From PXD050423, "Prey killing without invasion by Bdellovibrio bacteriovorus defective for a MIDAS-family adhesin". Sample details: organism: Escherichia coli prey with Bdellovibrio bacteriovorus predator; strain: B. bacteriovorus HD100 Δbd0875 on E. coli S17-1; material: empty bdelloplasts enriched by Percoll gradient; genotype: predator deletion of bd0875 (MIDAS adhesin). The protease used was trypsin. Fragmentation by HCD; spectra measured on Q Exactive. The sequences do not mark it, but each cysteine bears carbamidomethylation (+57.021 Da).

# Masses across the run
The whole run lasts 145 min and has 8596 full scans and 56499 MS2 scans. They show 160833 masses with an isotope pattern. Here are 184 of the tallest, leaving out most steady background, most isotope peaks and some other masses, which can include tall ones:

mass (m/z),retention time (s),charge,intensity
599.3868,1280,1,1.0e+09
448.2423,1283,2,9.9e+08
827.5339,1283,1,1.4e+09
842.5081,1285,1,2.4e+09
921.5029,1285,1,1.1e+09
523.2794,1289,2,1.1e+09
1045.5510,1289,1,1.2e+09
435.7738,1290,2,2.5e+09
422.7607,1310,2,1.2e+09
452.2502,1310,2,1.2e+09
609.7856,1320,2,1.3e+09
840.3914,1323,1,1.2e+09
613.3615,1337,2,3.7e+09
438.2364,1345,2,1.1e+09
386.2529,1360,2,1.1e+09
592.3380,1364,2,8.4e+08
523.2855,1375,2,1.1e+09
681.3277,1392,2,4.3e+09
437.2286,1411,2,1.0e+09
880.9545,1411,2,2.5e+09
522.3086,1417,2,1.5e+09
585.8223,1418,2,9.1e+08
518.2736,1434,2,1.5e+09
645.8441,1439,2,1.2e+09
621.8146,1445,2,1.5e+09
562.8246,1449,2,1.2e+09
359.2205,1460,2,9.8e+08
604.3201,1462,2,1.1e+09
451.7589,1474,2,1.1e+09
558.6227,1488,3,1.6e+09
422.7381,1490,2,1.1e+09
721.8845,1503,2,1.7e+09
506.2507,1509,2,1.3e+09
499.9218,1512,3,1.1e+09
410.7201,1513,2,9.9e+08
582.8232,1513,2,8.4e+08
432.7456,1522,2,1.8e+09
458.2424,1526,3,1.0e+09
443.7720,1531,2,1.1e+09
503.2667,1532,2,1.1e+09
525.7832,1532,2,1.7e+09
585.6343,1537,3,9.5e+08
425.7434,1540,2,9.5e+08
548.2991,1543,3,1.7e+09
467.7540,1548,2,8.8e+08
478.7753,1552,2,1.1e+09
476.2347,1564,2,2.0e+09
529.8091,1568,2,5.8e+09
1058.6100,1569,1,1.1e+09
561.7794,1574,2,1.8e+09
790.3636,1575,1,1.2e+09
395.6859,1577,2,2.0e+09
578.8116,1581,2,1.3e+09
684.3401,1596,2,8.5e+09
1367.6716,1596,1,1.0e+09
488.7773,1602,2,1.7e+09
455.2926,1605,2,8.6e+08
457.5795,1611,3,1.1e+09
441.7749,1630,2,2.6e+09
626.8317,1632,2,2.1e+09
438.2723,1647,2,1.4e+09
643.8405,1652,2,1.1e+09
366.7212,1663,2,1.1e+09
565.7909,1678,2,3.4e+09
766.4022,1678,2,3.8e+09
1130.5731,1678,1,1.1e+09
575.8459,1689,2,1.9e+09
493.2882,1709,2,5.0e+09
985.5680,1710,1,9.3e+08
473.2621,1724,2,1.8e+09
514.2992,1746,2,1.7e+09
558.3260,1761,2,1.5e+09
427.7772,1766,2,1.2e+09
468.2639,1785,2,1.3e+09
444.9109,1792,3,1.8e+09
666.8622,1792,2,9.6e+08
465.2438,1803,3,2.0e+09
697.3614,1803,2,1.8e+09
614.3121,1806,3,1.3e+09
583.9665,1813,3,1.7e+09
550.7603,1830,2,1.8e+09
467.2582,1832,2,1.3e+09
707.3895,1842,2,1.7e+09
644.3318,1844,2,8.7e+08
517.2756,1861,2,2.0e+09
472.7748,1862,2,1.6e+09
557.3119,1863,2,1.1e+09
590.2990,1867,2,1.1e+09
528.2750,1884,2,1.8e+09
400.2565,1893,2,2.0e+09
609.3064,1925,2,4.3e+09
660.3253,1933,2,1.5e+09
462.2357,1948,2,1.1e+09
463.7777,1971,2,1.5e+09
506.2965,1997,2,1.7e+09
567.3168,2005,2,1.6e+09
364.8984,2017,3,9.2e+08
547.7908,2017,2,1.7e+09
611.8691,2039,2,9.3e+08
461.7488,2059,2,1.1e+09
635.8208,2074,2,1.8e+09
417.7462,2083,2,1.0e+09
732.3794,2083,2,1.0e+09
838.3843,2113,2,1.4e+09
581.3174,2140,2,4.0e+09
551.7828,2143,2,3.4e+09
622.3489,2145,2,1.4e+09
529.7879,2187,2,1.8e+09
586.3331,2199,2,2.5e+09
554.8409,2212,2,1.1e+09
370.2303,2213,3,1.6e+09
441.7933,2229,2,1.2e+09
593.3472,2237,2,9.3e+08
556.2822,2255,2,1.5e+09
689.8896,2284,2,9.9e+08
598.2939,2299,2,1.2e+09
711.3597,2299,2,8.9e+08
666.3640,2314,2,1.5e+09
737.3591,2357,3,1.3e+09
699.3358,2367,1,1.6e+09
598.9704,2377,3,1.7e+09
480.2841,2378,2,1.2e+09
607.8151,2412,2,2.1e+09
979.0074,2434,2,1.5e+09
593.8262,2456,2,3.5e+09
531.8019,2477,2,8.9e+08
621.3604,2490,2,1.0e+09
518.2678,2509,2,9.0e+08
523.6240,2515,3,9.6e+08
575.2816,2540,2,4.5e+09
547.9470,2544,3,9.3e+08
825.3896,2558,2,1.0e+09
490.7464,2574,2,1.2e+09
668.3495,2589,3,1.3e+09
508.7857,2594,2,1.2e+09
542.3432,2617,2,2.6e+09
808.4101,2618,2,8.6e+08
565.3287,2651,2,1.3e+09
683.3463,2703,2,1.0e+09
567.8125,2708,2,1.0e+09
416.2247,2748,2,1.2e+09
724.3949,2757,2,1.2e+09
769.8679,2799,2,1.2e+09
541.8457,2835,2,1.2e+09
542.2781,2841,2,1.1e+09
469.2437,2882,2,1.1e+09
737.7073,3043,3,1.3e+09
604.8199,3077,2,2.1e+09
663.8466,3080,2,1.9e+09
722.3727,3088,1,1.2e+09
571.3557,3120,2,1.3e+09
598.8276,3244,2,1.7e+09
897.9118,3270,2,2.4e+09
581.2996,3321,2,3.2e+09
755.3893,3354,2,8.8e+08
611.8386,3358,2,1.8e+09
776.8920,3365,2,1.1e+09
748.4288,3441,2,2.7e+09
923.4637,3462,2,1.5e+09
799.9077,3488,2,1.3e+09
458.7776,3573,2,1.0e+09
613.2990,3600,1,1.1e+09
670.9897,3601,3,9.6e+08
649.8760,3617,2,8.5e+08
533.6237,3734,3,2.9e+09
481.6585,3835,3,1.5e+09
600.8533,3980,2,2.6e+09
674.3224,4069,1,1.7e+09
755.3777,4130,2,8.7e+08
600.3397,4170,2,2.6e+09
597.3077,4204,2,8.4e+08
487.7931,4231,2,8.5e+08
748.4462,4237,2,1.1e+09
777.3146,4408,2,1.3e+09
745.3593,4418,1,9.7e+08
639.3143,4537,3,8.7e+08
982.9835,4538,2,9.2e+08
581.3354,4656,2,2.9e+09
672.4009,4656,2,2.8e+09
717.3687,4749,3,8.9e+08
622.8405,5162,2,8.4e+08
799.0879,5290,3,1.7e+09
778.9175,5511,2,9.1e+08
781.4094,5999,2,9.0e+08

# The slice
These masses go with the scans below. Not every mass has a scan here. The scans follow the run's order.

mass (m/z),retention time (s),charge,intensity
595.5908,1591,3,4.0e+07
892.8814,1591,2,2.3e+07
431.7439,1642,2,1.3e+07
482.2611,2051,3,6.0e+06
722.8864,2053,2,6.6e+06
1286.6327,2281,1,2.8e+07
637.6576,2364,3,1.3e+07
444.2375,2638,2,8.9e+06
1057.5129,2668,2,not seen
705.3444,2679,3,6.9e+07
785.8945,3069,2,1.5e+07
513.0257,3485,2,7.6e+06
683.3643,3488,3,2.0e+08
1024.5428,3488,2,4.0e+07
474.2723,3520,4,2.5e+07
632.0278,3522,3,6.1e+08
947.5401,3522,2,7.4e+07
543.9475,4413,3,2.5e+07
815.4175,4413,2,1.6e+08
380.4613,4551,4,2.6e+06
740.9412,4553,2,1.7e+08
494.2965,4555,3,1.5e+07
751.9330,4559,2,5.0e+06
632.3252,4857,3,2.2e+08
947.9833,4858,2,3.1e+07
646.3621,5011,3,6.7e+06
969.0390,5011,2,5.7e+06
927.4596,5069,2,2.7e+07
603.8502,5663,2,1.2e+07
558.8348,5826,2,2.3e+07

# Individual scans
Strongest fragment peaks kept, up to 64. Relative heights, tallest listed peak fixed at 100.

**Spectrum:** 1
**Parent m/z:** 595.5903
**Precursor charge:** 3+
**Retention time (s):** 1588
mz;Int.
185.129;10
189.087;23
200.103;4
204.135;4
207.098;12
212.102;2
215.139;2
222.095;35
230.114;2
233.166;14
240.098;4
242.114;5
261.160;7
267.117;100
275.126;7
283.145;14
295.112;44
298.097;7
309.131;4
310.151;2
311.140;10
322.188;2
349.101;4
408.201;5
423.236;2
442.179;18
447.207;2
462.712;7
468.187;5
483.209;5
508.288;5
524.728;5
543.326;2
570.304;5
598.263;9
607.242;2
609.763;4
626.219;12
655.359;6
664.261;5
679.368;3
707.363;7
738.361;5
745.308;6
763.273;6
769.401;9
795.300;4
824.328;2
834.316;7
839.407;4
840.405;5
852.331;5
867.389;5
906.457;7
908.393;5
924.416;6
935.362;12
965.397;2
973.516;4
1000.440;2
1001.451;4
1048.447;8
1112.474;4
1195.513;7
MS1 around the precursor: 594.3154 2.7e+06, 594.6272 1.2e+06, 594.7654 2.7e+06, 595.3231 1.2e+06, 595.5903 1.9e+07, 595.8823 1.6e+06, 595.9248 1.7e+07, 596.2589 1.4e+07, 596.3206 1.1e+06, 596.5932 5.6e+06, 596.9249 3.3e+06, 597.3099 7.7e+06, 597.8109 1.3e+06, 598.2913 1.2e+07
Fragment matches:
ion	m/z
a2	267.12
b2	295.11
y2-H2O	189.09
b3	442.18
y2	207.10
b13-H2O++	745.31
internal CGM	349.10
b10++	609.76
internal TAH	310.15
internal GTA-H2O	212.10
internal TAHH	447.21
internal LTAH	423.24
internal GTA	230.11
Top hit: MYFLTAHHCGMGTAST
Match confidence: 75%
Close rivals: none found

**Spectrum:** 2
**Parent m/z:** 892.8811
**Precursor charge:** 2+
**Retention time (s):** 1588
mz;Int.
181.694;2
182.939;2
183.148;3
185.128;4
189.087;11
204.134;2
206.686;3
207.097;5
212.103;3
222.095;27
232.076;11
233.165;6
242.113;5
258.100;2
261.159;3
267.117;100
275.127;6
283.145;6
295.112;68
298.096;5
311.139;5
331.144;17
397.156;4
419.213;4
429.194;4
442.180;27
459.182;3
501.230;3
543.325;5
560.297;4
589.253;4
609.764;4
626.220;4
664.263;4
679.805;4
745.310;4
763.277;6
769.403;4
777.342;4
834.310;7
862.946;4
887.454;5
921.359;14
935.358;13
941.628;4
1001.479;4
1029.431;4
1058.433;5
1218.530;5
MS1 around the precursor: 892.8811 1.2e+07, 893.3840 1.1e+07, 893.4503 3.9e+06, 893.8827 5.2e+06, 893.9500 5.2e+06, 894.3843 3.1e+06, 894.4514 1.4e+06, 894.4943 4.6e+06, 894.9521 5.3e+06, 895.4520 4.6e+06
Fragment matches:
ion	m/z
a2	267.12
b2	295.11
b3	442.18
y9	921.36
y2-H2O	189.09
internal FL-CO	233.17
internal HH	275.13
internal YF-CO	283.15
y10	1058.43
internal YF	311.14
b10	1218.53
y2	207.10
internal HC	298.10
b8	1001.48
b13-H2O++	745.31
b10++	609.76
internal FL	261.16
b8++	501.23
Top hit: MYFLTAHHCGMGTAST
Match confidence: 80%
Close rivals: none found

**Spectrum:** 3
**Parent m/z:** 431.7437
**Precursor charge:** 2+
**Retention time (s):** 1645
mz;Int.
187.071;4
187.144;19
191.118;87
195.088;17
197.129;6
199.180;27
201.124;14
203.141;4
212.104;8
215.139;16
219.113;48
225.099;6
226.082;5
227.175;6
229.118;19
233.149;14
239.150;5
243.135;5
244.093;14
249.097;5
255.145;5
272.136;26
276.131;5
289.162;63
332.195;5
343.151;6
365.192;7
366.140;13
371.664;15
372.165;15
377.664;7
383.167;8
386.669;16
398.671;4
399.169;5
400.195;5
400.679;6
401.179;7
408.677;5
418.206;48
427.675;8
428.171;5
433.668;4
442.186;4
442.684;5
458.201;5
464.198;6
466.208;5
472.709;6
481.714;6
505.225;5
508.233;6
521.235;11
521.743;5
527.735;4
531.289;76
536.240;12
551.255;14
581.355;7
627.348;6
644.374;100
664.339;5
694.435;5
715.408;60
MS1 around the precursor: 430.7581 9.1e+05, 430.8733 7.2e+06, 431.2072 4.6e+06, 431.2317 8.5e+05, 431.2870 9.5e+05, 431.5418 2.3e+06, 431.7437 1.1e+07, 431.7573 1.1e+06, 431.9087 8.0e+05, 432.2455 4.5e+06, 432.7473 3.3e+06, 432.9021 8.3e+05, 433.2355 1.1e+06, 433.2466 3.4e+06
Fragment matches:
ion	m/z
y5	644.37
a2	191.12
y4	531.29
y2	289.16
y6	715.41
y3	418.21
b2	219.11
internal LI-CO	199.18
y2-NH3	272.14
internal IE-CO	215.14
internal EN	244.09
y3-NH3	401.18
internal LI	227.18
y5-NH3	627.35
y3-H2O	400.20
internal IE	243.14
internal EN-H2O	226.08
b3	332.20
Top hit: FALIENR
Match confidence: 99%
Close rivals: none found

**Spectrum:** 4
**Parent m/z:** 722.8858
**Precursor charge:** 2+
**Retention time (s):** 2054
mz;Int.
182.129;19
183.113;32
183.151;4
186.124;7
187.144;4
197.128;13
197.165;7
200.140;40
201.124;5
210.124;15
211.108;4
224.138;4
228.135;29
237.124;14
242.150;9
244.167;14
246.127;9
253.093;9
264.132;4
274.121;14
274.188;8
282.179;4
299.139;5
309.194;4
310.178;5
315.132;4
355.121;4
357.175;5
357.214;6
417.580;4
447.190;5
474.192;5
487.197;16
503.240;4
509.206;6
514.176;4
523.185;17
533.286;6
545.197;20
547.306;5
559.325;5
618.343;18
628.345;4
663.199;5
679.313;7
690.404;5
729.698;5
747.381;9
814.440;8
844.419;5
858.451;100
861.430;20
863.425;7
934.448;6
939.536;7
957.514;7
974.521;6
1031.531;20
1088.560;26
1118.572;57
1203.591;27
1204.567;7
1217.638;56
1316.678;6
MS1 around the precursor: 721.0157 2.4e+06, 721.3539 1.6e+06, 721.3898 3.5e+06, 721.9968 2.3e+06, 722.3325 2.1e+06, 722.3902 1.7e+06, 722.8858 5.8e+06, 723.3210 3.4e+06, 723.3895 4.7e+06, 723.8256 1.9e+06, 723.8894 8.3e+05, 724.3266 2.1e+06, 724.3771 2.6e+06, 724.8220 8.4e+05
Fragment matches:
ion	m/z
y10	1118.57
y11	1217.64
a2	200.14
b2	228.14
y7	861.43
y9	1031.53
y5	618.34
b2-H2O	210.12
y6	747.38
internal VSGL	357.21
y8	974.52
y7-NH3	844.42
b3-NH3	310.18
y4	547.31
b3-H2O	309.19
internal NEA	315.13
b2-NH3	211.11
Top hit: QVVSGLNEAQLMR
Match confidence: 99%
Close rivals: none found

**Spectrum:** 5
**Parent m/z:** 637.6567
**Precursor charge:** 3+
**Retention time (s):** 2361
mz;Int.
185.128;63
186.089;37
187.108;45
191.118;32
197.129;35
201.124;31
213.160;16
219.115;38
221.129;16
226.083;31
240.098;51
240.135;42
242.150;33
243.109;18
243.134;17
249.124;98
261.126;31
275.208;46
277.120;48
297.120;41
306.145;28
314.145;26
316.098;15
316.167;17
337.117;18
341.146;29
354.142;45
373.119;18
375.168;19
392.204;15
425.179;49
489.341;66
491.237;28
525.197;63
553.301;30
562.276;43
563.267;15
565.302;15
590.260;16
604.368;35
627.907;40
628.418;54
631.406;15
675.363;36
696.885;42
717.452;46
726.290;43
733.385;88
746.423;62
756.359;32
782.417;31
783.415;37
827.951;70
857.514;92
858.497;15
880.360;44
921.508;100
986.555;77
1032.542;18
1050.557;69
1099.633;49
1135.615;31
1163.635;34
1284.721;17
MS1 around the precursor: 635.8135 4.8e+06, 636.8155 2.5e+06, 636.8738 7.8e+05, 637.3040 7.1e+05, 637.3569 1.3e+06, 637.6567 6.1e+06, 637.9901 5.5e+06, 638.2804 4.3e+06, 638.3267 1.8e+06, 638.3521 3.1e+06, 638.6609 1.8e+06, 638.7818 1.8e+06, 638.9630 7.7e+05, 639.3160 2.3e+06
Fragment matches:
ion	m/z
y8	921.51
y8-CH4SO	857.51
y9-CH4SO	986.56
y9	1050.56
y4	489.34
y10-CH4SO	1099.63
y2	275.21
y6	717.45
y5	604.37
y10	1163.64
b3	306.15
y9-H2O	1032.54
y12-CH4SO	1284.72
Top hit: SAFEQNALEGM(+15.99)LDTLKK
Match confidence: 99%
Close rivals: none found

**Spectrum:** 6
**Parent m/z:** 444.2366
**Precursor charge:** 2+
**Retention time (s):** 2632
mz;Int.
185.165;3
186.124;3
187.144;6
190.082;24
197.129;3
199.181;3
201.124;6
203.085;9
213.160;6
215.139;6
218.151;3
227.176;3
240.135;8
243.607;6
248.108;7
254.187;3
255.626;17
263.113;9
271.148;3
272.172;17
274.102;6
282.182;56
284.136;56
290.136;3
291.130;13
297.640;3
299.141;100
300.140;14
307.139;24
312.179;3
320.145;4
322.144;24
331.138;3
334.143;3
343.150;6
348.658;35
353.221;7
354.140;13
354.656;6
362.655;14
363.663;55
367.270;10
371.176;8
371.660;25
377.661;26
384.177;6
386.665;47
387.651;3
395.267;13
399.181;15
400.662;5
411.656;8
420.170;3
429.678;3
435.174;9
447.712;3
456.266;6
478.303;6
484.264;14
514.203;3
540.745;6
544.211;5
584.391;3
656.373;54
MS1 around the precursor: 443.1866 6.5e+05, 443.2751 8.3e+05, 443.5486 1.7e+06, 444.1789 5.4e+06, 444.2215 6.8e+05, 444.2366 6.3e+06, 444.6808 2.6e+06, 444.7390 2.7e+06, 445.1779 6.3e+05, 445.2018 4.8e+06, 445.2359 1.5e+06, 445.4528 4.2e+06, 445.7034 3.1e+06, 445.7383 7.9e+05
Fragment matches:
ion	m/z
y2	190.08
b3	300.14
b5	484.26
y3	291.13
b2	203.09
b4	371.18
a5	456.27
y3-NH3	274.10
Top hit: MAPALLTGN
Match confidence: 75%
Close rivals: none found

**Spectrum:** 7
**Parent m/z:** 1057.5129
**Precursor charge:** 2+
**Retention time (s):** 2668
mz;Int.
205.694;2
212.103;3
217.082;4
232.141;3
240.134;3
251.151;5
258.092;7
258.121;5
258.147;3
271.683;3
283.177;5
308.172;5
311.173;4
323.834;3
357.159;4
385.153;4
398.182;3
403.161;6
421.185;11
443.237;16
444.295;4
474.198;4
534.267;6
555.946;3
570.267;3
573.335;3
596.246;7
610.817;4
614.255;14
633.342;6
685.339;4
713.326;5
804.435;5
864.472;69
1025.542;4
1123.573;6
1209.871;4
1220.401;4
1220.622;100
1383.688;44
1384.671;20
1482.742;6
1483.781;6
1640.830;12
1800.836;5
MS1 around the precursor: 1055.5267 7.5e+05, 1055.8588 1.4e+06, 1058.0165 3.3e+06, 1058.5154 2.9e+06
Fragment matches:
ion	m/z
y11	1220.62
y8	864.47
y12	1383.69
b6-H2O	614.26
y15	1640.83
internal PGHE	421.19
internal PC	258.09
y13	1482.74
internal PGHEIV	633.34
b3	403.16
internal PGHEI	534.27
y10	1123.57
b7-H2O	713.33
b2	217.08
b4	474.20
y4	444.30
y11++	610.82
b3-H2O	385.15
internal PCV	357.16
y5	573.34
y2	232.14
internal GTV	258.15
internal GTV-H2O	240.13
Top hit: SEWAGTVYPCVPGHEIVGR
Match confidence: 99%
Close rivals: none found

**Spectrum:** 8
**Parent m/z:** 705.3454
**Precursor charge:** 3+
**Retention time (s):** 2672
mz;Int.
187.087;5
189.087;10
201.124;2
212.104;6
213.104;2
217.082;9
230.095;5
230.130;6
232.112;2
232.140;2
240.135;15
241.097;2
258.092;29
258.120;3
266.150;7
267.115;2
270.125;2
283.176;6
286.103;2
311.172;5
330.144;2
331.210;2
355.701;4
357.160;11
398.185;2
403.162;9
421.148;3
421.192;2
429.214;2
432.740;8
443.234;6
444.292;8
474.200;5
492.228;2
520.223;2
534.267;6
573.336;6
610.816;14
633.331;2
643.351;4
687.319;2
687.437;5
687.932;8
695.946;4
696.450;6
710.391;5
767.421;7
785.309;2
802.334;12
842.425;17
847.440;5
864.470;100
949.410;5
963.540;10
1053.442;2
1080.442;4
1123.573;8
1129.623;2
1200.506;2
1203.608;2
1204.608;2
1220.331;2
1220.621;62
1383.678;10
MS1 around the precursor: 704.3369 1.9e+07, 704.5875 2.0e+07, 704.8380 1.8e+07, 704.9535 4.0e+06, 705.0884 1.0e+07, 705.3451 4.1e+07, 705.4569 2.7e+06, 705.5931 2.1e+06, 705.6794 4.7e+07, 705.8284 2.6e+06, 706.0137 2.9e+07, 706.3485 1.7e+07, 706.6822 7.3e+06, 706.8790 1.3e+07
The same neutral mass as scan 7, at another charge and at about the same time. The peaks in common include that scan's y2, y4, y5, y8, y10, y11, y11++ and y12.
Fragment matches:
ion	m/z
y8	864.47
y11	1220.62
internal PC	258.09
y11++	610.82
internal PCV	357.16
y12	1383.68
y9	963.54
a2	189.09
b2	217.08
b3	403.16
y4	444.29
y10	1123.57
y8++	432.74
y7	767.42
internal PGHEI	534.27
y5	573.34
y8-NH3	847.44
internal PC-CO	230.10
y6	710.39
b4	474.20
y6++	355.70
y11-NH3 iso1	1204.61
internal TV	201.12
y2	232.14
y3	331.21
y11-NH3	1203.61
internal VYPC	520.22
Top hit: SEWAGTVYPCVPGHEIVGR
Match confidence: 99%
Close rivals: none found

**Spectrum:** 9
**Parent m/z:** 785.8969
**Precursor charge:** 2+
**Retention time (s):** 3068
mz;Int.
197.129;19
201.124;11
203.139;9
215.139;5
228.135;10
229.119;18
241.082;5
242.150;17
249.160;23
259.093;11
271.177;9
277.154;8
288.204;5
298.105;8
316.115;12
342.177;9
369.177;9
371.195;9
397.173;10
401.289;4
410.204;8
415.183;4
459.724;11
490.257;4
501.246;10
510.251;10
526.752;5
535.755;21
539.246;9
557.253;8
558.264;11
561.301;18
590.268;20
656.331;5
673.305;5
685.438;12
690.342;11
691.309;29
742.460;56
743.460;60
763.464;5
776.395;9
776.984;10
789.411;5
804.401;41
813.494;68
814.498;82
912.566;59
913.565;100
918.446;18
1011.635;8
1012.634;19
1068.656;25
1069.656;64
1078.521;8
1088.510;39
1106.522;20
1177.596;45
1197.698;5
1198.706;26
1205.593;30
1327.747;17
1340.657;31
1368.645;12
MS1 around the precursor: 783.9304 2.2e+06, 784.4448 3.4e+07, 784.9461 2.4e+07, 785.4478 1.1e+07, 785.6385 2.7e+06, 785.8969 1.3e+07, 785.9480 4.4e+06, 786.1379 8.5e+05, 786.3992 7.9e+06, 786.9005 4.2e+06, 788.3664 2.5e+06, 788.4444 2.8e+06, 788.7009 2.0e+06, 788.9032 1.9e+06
Fragment matches:
ion	m/z
a12	1177.60
b8	804.40
b11-H2O	1088.51
a13	1340.66
b12	1205.59
b7	691.31
b6	590.27
b11	1106.52
b9	918.45
b13	1368.65
b9++	459.72
b10++	510.25
b10-H2O++	501.25
y2	203.14
a11	1078.52
b7-H2O	673.31
Top hit: RGFGGDTLNTSVYIA
Match confidence: 99%
Close rivals: none found

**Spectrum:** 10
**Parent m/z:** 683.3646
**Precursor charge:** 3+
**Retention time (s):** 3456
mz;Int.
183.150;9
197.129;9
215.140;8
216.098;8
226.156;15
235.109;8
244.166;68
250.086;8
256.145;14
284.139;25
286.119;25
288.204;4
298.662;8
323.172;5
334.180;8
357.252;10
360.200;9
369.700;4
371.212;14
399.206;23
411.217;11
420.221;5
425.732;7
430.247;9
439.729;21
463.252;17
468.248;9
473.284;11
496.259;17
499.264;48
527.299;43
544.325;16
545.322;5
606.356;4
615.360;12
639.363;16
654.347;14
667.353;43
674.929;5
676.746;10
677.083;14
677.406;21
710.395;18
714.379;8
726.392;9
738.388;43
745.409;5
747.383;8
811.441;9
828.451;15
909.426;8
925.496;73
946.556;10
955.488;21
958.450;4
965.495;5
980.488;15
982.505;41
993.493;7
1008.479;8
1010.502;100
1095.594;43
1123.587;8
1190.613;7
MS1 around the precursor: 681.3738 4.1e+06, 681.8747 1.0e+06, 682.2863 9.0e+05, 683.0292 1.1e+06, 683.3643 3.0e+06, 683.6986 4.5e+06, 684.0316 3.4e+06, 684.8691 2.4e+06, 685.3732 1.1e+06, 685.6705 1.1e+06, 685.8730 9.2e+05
Fragment matches:
ion	m/z
b12	1010.50
y8	925.50
y2	244.17
b5	499.26
b7	667.35
y4	527.30
b8	738.39
y10	1095.59
a12	982.51
internal PW	284.14
internal IPGM	399.21
b10-H2O++	439.73
a8	710.40
y8++	463.25
internal PGMLP	496.26
a7	639.36
y7	828.45
y2-H2O	226.16
internal PW-CO	256.15
b9-H2O++	411.22
y3	430.25
b7++	334.18
b6++	298.66
b13	1123.59
internal TGG	216.10
b9++	420.22
b8++	369.70
Top hit: RAEAAPAATGGGIPGMLPWPK
Match confidence: 99%
Close rivals: none found

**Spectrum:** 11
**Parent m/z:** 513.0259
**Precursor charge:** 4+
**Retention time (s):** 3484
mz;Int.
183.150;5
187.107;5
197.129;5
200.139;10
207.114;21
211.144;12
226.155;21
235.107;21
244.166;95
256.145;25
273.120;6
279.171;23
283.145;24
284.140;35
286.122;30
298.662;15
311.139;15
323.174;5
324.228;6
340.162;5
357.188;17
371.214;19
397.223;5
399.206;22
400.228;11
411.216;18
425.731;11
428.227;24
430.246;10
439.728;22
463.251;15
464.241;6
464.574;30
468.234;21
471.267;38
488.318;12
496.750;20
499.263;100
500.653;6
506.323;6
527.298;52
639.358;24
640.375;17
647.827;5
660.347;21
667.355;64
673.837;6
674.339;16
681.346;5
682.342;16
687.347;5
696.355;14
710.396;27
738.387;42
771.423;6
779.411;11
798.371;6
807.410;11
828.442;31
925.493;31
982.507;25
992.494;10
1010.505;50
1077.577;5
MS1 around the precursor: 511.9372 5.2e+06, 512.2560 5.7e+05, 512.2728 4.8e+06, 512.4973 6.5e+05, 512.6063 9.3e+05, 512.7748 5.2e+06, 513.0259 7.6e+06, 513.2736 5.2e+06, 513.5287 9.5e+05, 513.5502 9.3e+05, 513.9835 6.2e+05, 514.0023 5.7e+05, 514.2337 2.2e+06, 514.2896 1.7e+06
Fragment matches:
ion	m/z
b5	499.26
y2	244.17
b7	667.36
y4	527.30
b12	1010.51
b8	738.39
a5	471.27
internal PW	284.14
y7	828.44
y8	925.49
internal PGM	286.12
a8	710.40
a12	982.51
internal PW-CO	256.15
b4	428.23
a7	639.36
b10-H2O++	439.73
internal IPGM	399.21
b11-H2O++	468.23
y2-H2O	226.16
y3-NH3++	207.11
b12-H2O++	496.75
b9-H2O++	411.22
y5	640.38
b3	357.19
internal PGMLPW	682.34
b6++	298.66
y8++	463.25
internal IP	211.14
a4	400.23
y3	430.25
b12-H2O	992.49
internal TGGG	273.12
y6	771.42
internal LPW	397.22
internal IP-CO	183.15
b3-NH3	340.16
Top hit: RAEAAPAATGGGIPGMLPWPK via the M+1 peak
Match confidence: 99%
Close rivals: none found

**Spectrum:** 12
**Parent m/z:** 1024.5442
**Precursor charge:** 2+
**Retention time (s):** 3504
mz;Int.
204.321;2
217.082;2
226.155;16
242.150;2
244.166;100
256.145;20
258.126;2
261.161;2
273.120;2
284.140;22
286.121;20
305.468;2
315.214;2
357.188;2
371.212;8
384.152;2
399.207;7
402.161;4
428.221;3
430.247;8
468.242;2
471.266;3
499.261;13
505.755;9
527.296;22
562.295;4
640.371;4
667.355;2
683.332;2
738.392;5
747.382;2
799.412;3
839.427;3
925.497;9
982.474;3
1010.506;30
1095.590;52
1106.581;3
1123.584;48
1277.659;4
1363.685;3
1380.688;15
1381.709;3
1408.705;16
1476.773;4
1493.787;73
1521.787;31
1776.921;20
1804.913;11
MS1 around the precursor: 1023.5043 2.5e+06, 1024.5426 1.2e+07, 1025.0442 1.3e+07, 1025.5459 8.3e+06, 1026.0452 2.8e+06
Same neutral mass as scan 10, at another charge. Shared peaks include scan 10's b8, b12, b13, y2, y3, y4, y8 and y10.
Fragment matches:
ion	m/z
y2	244.17
a17	1493.79
y10	1095.59
b13	1123.58
b17	1521.79
b12	1010.51
internal PW	284.14
y4	527.30
a19	1776.92
internal PW-CO	256.15
internal PGM	286.12
y2-H2O	226.16
b16	1408.71
b5	499.26
b19	1804.91
y8	925.50
b12++	505.76
y3	430.25
internal IPGM	399.21
b8	738.39
b13++	562.30
b15	1277.66
a5	471.27
b4	428.22
y14	1381.71
b9	839.43
b7	667.36
b11-H2O++	468.24
b3	357.19
internal TGGG	273.12
Top hit: RAEAAPAATGGGIPGMLPWPK
Match confidence: 99%
Close rivals: none found

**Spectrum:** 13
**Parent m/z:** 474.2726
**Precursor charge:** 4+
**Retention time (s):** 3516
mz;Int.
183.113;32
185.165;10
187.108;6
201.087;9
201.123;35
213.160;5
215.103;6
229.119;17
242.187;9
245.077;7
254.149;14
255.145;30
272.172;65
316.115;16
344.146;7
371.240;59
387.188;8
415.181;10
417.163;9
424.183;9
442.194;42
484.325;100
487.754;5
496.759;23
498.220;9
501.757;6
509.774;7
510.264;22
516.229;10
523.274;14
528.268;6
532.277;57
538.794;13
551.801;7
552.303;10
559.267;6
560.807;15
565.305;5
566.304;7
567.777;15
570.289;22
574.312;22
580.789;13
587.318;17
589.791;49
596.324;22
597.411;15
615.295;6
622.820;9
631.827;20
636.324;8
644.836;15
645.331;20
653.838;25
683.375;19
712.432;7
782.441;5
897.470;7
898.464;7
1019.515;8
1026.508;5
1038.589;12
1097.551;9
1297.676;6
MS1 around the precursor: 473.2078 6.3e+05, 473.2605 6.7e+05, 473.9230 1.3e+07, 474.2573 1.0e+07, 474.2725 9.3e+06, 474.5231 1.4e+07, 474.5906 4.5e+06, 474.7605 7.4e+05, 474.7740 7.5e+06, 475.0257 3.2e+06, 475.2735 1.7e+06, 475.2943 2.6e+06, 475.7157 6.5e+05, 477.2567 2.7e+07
Fragment matches:
ion	m/z
y4	484.33
y2	272.17
y3	371.24
internal PGTAD	442.19
b2	201.12
b2-H2O	183.11
y2-NH3	255.15
internal AED	316.12
y5	597.41
b3-H2O	254.15
y10	1038.59
b5	516.23
internal AEDV	415.18
internal TAED	417.16
b5-H2O	498.22
internal EDV	344.15
y6	712.43
b6	615.30
b13	1297.68
Top hit: VTAEDVLKPGTADILVPR
Match confidence: 99%
Close rivals: none found

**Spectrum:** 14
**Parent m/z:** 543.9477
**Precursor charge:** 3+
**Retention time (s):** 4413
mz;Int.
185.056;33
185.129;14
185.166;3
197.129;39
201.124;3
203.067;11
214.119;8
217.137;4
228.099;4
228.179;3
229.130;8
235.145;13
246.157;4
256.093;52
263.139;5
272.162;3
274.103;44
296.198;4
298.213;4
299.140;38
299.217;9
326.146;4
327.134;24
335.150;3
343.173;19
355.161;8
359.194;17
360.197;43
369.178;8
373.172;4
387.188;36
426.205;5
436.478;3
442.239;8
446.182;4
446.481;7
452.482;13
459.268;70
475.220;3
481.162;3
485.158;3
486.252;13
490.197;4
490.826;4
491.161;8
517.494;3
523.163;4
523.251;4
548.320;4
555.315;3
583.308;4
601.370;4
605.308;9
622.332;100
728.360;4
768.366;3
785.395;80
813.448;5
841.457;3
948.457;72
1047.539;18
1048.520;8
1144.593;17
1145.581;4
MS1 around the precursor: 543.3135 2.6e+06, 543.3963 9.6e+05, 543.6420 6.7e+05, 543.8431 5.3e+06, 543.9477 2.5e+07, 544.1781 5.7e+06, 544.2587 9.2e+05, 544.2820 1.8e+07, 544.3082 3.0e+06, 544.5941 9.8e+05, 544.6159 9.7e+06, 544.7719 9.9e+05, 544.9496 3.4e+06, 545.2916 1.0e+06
Fragment matches:
ion	m/z
y5	622.33
y6	785.40
y7	948.46
y4	459.27
b3-H2O	256.09
b3	274.10
y3	360.20
internal VP	197.13
internal YY-CO	299.14
b4	387.19
b2-H2O	185.06
internal YY	327.13
y3-NH3	343.17
y8	1047.54
a4	359.19
y9	1144.59
internal AI	185.13
b5	486.25
internal VY-CO	235.15
b2	203.07
y5-NH3	605.31
y4-NH3	442.24
internal VN	214.12
y2-NH3	229.13
b4-H2O	369.18
internal VY	263.14
internal VYY	426.21
internal YYY	490.20
y2	246.16
b6	583.31
internal VPV	296.20
a6	555.32
y6-NH3	768.37
internal SAI	272.16
Top hit: DSAIVPVYYYVNAR
Match confidence: 99%
Close rivals: none found

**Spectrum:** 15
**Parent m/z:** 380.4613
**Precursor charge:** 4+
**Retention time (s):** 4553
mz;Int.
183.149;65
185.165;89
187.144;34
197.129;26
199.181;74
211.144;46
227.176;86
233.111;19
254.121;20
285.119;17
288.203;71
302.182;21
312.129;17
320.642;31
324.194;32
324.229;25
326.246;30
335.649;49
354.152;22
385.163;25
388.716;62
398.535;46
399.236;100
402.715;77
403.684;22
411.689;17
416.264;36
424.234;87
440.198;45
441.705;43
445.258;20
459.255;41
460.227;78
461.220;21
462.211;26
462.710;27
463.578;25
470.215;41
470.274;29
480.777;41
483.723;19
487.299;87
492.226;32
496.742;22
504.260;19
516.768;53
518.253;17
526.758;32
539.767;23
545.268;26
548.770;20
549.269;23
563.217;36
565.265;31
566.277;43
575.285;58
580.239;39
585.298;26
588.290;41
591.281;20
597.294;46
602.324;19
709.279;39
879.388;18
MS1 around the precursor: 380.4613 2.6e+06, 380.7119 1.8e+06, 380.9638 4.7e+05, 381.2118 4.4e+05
Fragment matches:
ion	m/z
y3-NH3	399.24
y4	487.30
b2	227.18
a2	199.18
y2	288.20
y10++	597.29
y7++	441.71
y10-H2O++	588.29
y3	416.26
y8++	492.23
b3	326.25
y4-NH3	470.27
y5-NH3	585.30
y6++	385.16
y9-H2O++	539.77
y9++ iso1	549.27
y9++	548.77
y5	602.32
y8-NH3++	483.72
Top hit: ILVPLTIEDAQIR and a calcium ion in place of two protons (+37.947 Da), position not fixed by the fragments
Match confidence: 90%
Close rivals: none found

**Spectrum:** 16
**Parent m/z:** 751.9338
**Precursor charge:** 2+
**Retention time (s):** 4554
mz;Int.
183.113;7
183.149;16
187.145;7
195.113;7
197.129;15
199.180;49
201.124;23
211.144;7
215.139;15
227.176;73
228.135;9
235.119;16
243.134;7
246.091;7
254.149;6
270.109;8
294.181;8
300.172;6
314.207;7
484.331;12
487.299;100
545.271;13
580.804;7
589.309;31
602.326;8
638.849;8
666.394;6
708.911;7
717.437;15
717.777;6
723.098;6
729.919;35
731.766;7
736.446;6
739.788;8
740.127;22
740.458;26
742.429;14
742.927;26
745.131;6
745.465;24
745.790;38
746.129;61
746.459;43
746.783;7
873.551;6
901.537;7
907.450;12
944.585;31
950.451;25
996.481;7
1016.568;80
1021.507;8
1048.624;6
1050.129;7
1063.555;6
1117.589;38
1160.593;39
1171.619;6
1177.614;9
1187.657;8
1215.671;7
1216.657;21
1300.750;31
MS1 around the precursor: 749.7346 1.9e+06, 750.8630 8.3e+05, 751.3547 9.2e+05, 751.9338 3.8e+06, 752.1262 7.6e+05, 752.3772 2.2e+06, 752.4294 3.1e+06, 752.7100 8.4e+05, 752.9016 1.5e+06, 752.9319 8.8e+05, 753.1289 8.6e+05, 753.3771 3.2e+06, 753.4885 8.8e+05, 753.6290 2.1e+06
Fragment matches: no ion series assigned
Top hit: no peptide assigned

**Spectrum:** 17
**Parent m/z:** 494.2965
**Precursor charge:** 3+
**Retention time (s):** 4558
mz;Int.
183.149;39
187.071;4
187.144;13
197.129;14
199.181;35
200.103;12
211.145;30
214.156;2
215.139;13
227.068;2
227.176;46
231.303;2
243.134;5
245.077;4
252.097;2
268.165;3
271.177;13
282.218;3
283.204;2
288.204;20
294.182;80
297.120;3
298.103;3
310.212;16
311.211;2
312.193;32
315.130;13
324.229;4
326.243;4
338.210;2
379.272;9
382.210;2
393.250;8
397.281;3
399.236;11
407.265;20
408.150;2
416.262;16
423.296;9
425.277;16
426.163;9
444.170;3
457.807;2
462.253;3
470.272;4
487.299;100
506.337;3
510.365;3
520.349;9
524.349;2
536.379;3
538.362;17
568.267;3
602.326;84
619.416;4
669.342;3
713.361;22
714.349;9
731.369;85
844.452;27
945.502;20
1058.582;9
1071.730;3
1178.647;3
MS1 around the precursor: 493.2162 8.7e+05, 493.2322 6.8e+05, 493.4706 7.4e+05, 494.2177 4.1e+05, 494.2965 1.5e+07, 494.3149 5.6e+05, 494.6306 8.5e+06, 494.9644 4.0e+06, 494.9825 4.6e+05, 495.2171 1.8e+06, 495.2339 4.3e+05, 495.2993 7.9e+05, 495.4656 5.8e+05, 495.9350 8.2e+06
Compared with scan 15, the neutral mass is about 37.95 Da lighter. Shared peaks include scan 15's b2, b3, y2, y3, y4 and y5.
Fragment matches:
ion	m/z
y4	487.30
y6	731.37
y5	602.33
internal PLT-H2O	294.18
b2	227.18
internal PL-CO	183.15
a2	199.18
internal PLT	312.19
internal PL	211.15
y7	844.45
y6-H2O	713.36
y2	288.20
y8	945.50
y3	416.26
internal PLTI	425.28
internal LVP	310.21
internal VP	197.13
internal DAQ	315.13
internal LT-CO	187.14
internal LT	215.14
y2-NH3	271.18
internal AQ	200.10
y3-NH3	399.24
y9	1058.58
b4	423.30
y6-NH3	714.35
internal IE	243.13
b3	326.24
y4-NH3	470.27
b6-H2O	619.42
internal ED	245.08
internal DA	187.07
internal EDAQ	444.17
internal PLTIED	669.34
b5	536.38
internal ED-H2O	227.07
Top hit: ILVPLTIEDAQIR
Match confidence: 99%
Close rivals: none found

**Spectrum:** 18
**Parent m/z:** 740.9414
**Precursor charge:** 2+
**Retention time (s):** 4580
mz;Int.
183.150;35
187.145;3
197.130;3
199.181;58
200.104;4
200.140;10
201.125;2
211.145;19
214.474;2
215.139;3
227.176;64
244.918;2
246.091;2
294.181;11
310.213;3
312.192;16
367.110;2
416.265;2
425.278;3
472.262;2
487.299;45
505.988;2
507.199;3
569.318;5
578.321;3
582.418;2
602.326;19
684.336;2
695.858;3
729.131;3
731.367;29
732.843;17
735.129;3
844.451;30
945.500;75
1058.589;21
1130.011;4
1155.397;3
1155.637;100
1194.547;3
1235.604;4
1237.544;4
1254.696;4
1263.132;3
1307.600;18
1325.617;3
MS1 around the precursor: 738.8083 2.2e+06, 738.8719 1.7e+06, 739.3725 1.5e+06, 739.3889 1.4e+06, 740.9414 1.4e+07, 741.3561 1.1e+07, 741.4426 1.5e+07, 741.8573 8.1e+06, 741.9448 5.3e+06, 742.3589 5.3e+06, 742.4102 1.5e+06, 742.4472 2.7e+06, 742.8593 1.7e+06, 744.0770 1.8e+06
Same neutral mass as scan 17, in a different charge state and at about the same time. Shared peaks include scan 17's b2, y3, y4, y5, y6, y7, y8 and y9.
Fragment matches:
ion	m/z
y10	1155.64
y8	945.50
b2	227.18
a2	199.18
y4	487.30
internal PL-CO	183.15
y7	844.45
y6	731.37
y9	1058.59
y5	602.33
internal PL	211.15
internal PLT	312.19
internal PLT-H2O	294.18
y10-H2O++	569.32
y11	1254.70
internal AQ	200.10
internal VP	197.13
internal LT	215.14
internal PLTI	425.28
internal LVP	310.21
internal LT-CO	187.15
y10++	578.32
y3	416.27
Top hit: ILVPLTIEDAQIR
Match confidence: 99%
Close rivals: none found

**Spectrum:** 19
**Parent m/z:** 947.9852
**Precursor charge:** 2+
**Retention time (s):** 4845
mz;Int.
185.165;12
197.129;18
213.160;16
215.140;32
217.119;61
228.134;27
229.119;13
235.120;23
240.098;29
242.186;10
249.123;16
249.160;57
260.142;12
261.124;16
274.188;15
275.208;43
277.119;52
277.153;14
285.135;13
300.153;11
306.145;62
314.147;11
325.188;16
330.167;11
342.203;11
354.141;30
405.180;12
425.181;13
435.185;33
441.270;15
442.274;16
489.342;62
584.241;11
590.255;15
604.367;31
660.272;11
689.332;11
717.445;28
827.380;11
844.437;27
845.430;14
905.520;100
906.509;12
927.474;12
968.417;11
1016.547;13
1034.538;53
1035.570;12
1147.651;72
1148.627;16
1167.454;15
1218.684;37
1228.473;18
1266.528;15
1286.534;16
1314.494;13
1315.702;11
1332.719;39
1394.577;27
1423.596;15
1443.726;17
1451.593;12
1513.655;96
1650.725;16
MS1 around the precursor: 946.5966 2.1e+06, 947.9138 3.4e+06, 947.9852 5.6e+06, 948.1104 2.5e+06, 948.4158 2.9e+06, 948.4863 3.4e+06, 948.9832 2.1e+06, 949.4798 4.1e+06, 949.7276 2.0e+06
Relative to scan 5, the neutral mass is about 15.99 Da lighter. Recurring here: scan 5's b3, y2, y4, y5 and y6. Shifted by that mass: scan 5's y8 to 905.52, y10 to 1147.65.
Fragment matches:
ion	m/z
y8	905.52
y10	1147.65
b3	306.15
y4	489.34
y9	1034.54
y2	275.21
y12	1332.72
y11	1218.68
b4	435.19
y5	604.37
y6	717.45
y13-NH3	1443.73
y9-H2O	1016.55
internal FEQ	405.18
internal LEG	300.15
y12-NH3	1315.70
internal LDT	330.17
b6-NH3	660.27
internal QNA	314.15
Top hit: SAFEQNALEGMLDTLKK
Match confidence: 99%
Close rivals: none found

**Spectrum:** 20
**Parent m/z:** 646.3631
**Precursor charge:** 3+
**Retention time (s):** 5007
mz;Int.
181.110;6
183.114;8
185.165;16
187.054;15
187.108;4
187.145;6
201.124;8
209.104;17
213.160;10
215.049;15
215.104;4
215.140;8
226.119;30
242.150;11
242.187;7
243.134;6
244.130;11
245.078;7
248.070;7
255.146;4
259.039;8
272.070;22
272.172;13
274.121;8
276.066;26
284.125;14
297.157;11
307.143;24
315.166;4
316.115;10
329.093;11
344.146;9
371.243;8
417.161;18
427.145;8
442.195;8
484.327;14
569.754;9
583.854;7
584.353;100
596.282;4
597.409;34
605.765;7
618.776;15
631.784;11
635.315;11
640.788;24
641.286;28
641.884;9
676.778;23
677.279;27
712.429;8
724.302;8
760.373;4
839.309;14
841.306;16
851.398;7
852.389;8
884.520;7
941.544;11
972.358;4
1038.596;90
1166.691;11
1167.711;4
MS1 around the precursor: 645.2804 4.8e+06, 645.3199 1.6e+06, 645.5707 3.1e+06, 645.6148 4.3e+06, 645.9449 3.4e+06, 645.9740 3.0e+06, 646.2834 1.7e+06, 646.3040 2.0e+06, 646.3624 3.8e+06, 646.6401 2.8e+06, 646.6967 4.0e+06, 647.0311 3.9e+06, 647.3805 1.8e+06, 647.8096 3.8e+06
Compared with scan 13, this peptide measures about 43.01 Da heavier. Recurring here: that scan's y2, y3, y4, y5, y6 and y10. Moved by the same mass: scan 13's b2 to 244.13.
Fragment matches:
ion	m/z
y10	1038.60
y5	597.41
b2-H2O	226.12
internal TAED	417.16
y4	484.33
y2	272.17
y9	941.54
b2	244.13
y11	1166.69
b3-H2O	297.16
internal AED	316.12
internal EDV	344.15
y3	371.24
internal PGTAD	442.20
y6	712.43
y11++	583.85
y8	884.52
y2-NH3	255.15
b3	315.17
Top hit: (+43.01)-VTAEDVLKPGTADILVPR
Match confidence: 85%
Close rivals: none found

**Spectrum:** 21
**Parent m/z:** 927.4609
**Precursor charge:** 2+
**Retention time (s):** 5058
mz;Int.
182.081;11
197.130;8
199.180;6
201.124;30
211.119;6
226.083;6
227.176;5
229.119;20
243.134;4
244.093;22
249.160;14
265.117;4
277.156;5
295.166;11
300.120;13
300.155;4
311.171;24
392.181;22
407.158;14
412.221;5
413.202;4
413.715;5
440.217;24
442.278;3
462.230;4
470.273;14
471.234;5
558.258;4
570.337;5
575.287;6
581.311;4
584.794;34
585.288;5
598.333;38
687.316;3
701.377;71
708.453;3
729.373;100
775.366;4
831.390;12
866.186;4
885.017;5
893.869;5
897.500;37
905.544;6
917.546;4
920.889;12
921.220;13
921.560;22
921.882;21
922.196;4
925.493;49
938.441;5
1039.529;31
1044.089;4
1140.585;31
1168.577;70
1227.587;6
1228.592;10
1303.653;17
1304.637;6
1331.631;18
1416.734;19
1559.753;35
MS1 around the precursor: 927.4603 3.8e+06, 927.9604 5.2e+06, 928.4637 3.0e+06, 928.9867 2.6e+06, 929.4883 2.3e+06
Fragment matches:
ion	m/z
b6	729.37
a6	701.38
b10	1168.58
b8	925.49
b5	598.33
a8	897.50
b13	1559.75
b10++	584.79
a10	1140.59
b9	1039.53
internal LD-CO	201.12
internal PVNE	440.22
internal PVN	311.17
y3-H2O	392.18
internal NE	244.09
internal LD	229.12
b11	1331.63
a11	1303.65
b4	470.27
internal NEY	407.16
y2	295.17
y1	182.08
internal PV	197.13
internal NE-H2O	226.08
b2-NH3	211.12
a5	570.34
b7++	413.72
y2-H2O	277.16
b5-NH3	581.31
internal LE	243.13
a4	442.28
Top hit: ARLEQMPVNEYLDLY
Match confidence: 99%
Close rivals: none found

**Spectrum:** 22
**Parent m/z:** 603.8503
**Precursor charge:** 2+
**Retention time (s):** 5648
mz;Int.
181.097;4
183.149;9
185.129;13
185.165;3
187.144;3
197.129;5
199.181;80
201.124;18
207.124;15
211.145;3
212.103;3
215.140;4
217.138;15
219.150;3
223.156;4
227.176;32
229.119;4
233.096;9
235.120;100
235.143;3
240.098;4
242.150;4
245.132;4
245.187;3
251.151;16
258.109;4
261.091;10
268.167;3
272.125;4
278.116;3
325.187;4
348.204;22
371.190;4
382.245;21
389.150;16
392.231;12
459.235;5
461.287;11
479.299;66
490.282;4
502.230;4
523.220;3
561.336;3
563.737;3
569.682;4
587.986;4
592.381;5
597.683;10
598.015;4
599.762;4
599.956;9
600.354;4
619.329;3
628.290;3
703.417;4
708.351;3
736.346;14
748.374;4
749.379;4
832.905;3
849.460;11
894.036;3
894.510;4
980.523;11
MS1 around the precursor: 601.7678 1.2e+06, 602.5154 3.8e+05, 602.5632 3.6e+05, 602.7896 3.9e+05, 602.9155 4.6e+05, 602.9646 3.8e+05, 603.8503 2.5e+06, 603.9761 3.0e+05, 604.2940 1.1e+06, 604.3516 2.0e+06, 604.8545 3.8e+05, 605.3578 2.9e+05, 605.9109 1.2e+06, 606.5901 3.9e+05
Fragment matches:
ion	m/z
a2	199.18
y4	479.30
b2	227.18
internal LPH	348.20
y3	382.25
internal MEQ	389.15
y8	980.52
y4-H2O	461.29
y5	592.38
y6-NH3	703.42
internal LMEQ	502.23
y2	245.19
Top hit: LLMEQLPHLL
Match confidence: 99%
Close rivals: none found

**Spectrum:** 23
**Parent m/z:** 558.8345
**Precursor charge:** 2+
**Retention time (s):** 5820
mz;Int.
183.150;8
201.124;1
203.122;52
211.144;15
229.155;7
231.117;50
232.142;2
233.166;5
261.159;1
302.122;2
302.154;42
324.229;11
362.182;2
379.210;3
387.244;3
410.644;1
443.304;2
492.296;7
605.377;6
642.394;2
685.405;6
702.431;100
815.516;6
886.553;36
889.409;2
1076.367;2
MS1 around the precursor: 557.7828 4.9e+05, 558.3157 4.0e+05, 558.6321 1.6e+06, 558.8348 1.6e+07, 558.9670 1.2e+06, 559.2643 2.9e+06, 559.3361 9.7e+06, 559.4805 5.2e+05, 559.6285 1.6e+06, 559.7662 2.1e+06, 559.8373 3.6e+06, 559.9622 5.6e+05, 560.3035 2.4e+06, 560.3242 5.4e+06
Fragment matches:
ion	m/z
y6	702.43
a2	203.12
b2	231.12
b3	302.15
y8	886.55
internal IP	211.14
internal IPL	324.23
internal IP-CO	183.15
y4	492.30
y5	605.38
y6-NH3	685.41
y7	815.52
internal LF-CO	233.17
y3	379.21
y2	232.14
y3-NH3	362.18
internal LF	261.16
Top hit: MVAIPLLFGR
Match confidence: 99%
Close rivals: none found

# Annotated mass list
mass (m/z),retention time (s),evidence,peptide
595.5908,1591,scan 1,MYFLTAHHCGMGTAST (uncertain)
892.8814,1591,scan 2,MYFLTAHHCGMGTAST (uncertain)
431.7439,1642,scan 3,FALIENR
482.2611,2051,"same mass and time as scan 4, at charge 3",QVVSGLNEAQLMR
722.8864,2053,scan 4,QVVSGLNEAQLMR
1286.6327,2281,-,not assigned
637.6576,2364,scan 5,SAFEQNALEGM(+15.99)LDTLKK
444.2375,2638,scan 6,MAPALLTGN (uncertain)
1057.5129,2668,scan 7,SEWAGTVYPCVPGHEIVGR
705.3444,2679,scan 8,SEWAGTVYPCVPGHEIVGR
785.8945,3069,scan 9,RGFGGDTLNTSVYIA
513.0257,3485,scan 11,RAEAAPAATGGGIPGMLPWPK via the M+1 peak
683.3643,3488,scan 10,RAEAAPAATGGGIPGMLPWPK
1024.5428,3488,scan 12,RAEAAPAATGGGIPGMLPWPK
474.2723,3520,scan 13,VTAEDVLKPGTADILVPR
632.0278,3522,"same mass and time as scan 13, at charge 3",VTAEDVLKPGTADILVPR
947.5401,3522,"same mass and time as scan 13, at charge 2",VTAEDVLKPGTADILVPR
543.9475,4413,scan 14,DSAIVPVYYYVNAR
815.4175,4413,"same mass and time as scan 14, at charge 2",DSAIVPVYYYVNAR
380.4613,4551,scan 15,"ILVPLTIEDAQIR, carrying a calcium ion in place of two protons (+37.947 Da) at an undetermined site"
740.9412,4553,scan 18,ILVPLTIEDAQIR
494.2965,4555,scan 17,ILVPLTIEDAQIR
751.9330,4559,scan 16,not assigned
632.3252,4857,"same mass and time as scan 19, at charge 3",SAFEQNALEGMLDTLKK
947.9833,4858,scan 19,SAFEQNALEGMLDTLKK
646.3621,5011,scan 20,(+43.01)-VTAEDVLKPGTADILVPR
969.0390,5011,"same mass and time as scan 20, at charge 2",(+43.01)-VTAEDVLKPGTADILVPR
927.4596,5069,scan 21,ARLEQMPVNEYLDLY
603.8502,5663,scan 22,LLMEQLPHLL
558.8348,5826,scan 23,MVAIPLLFGR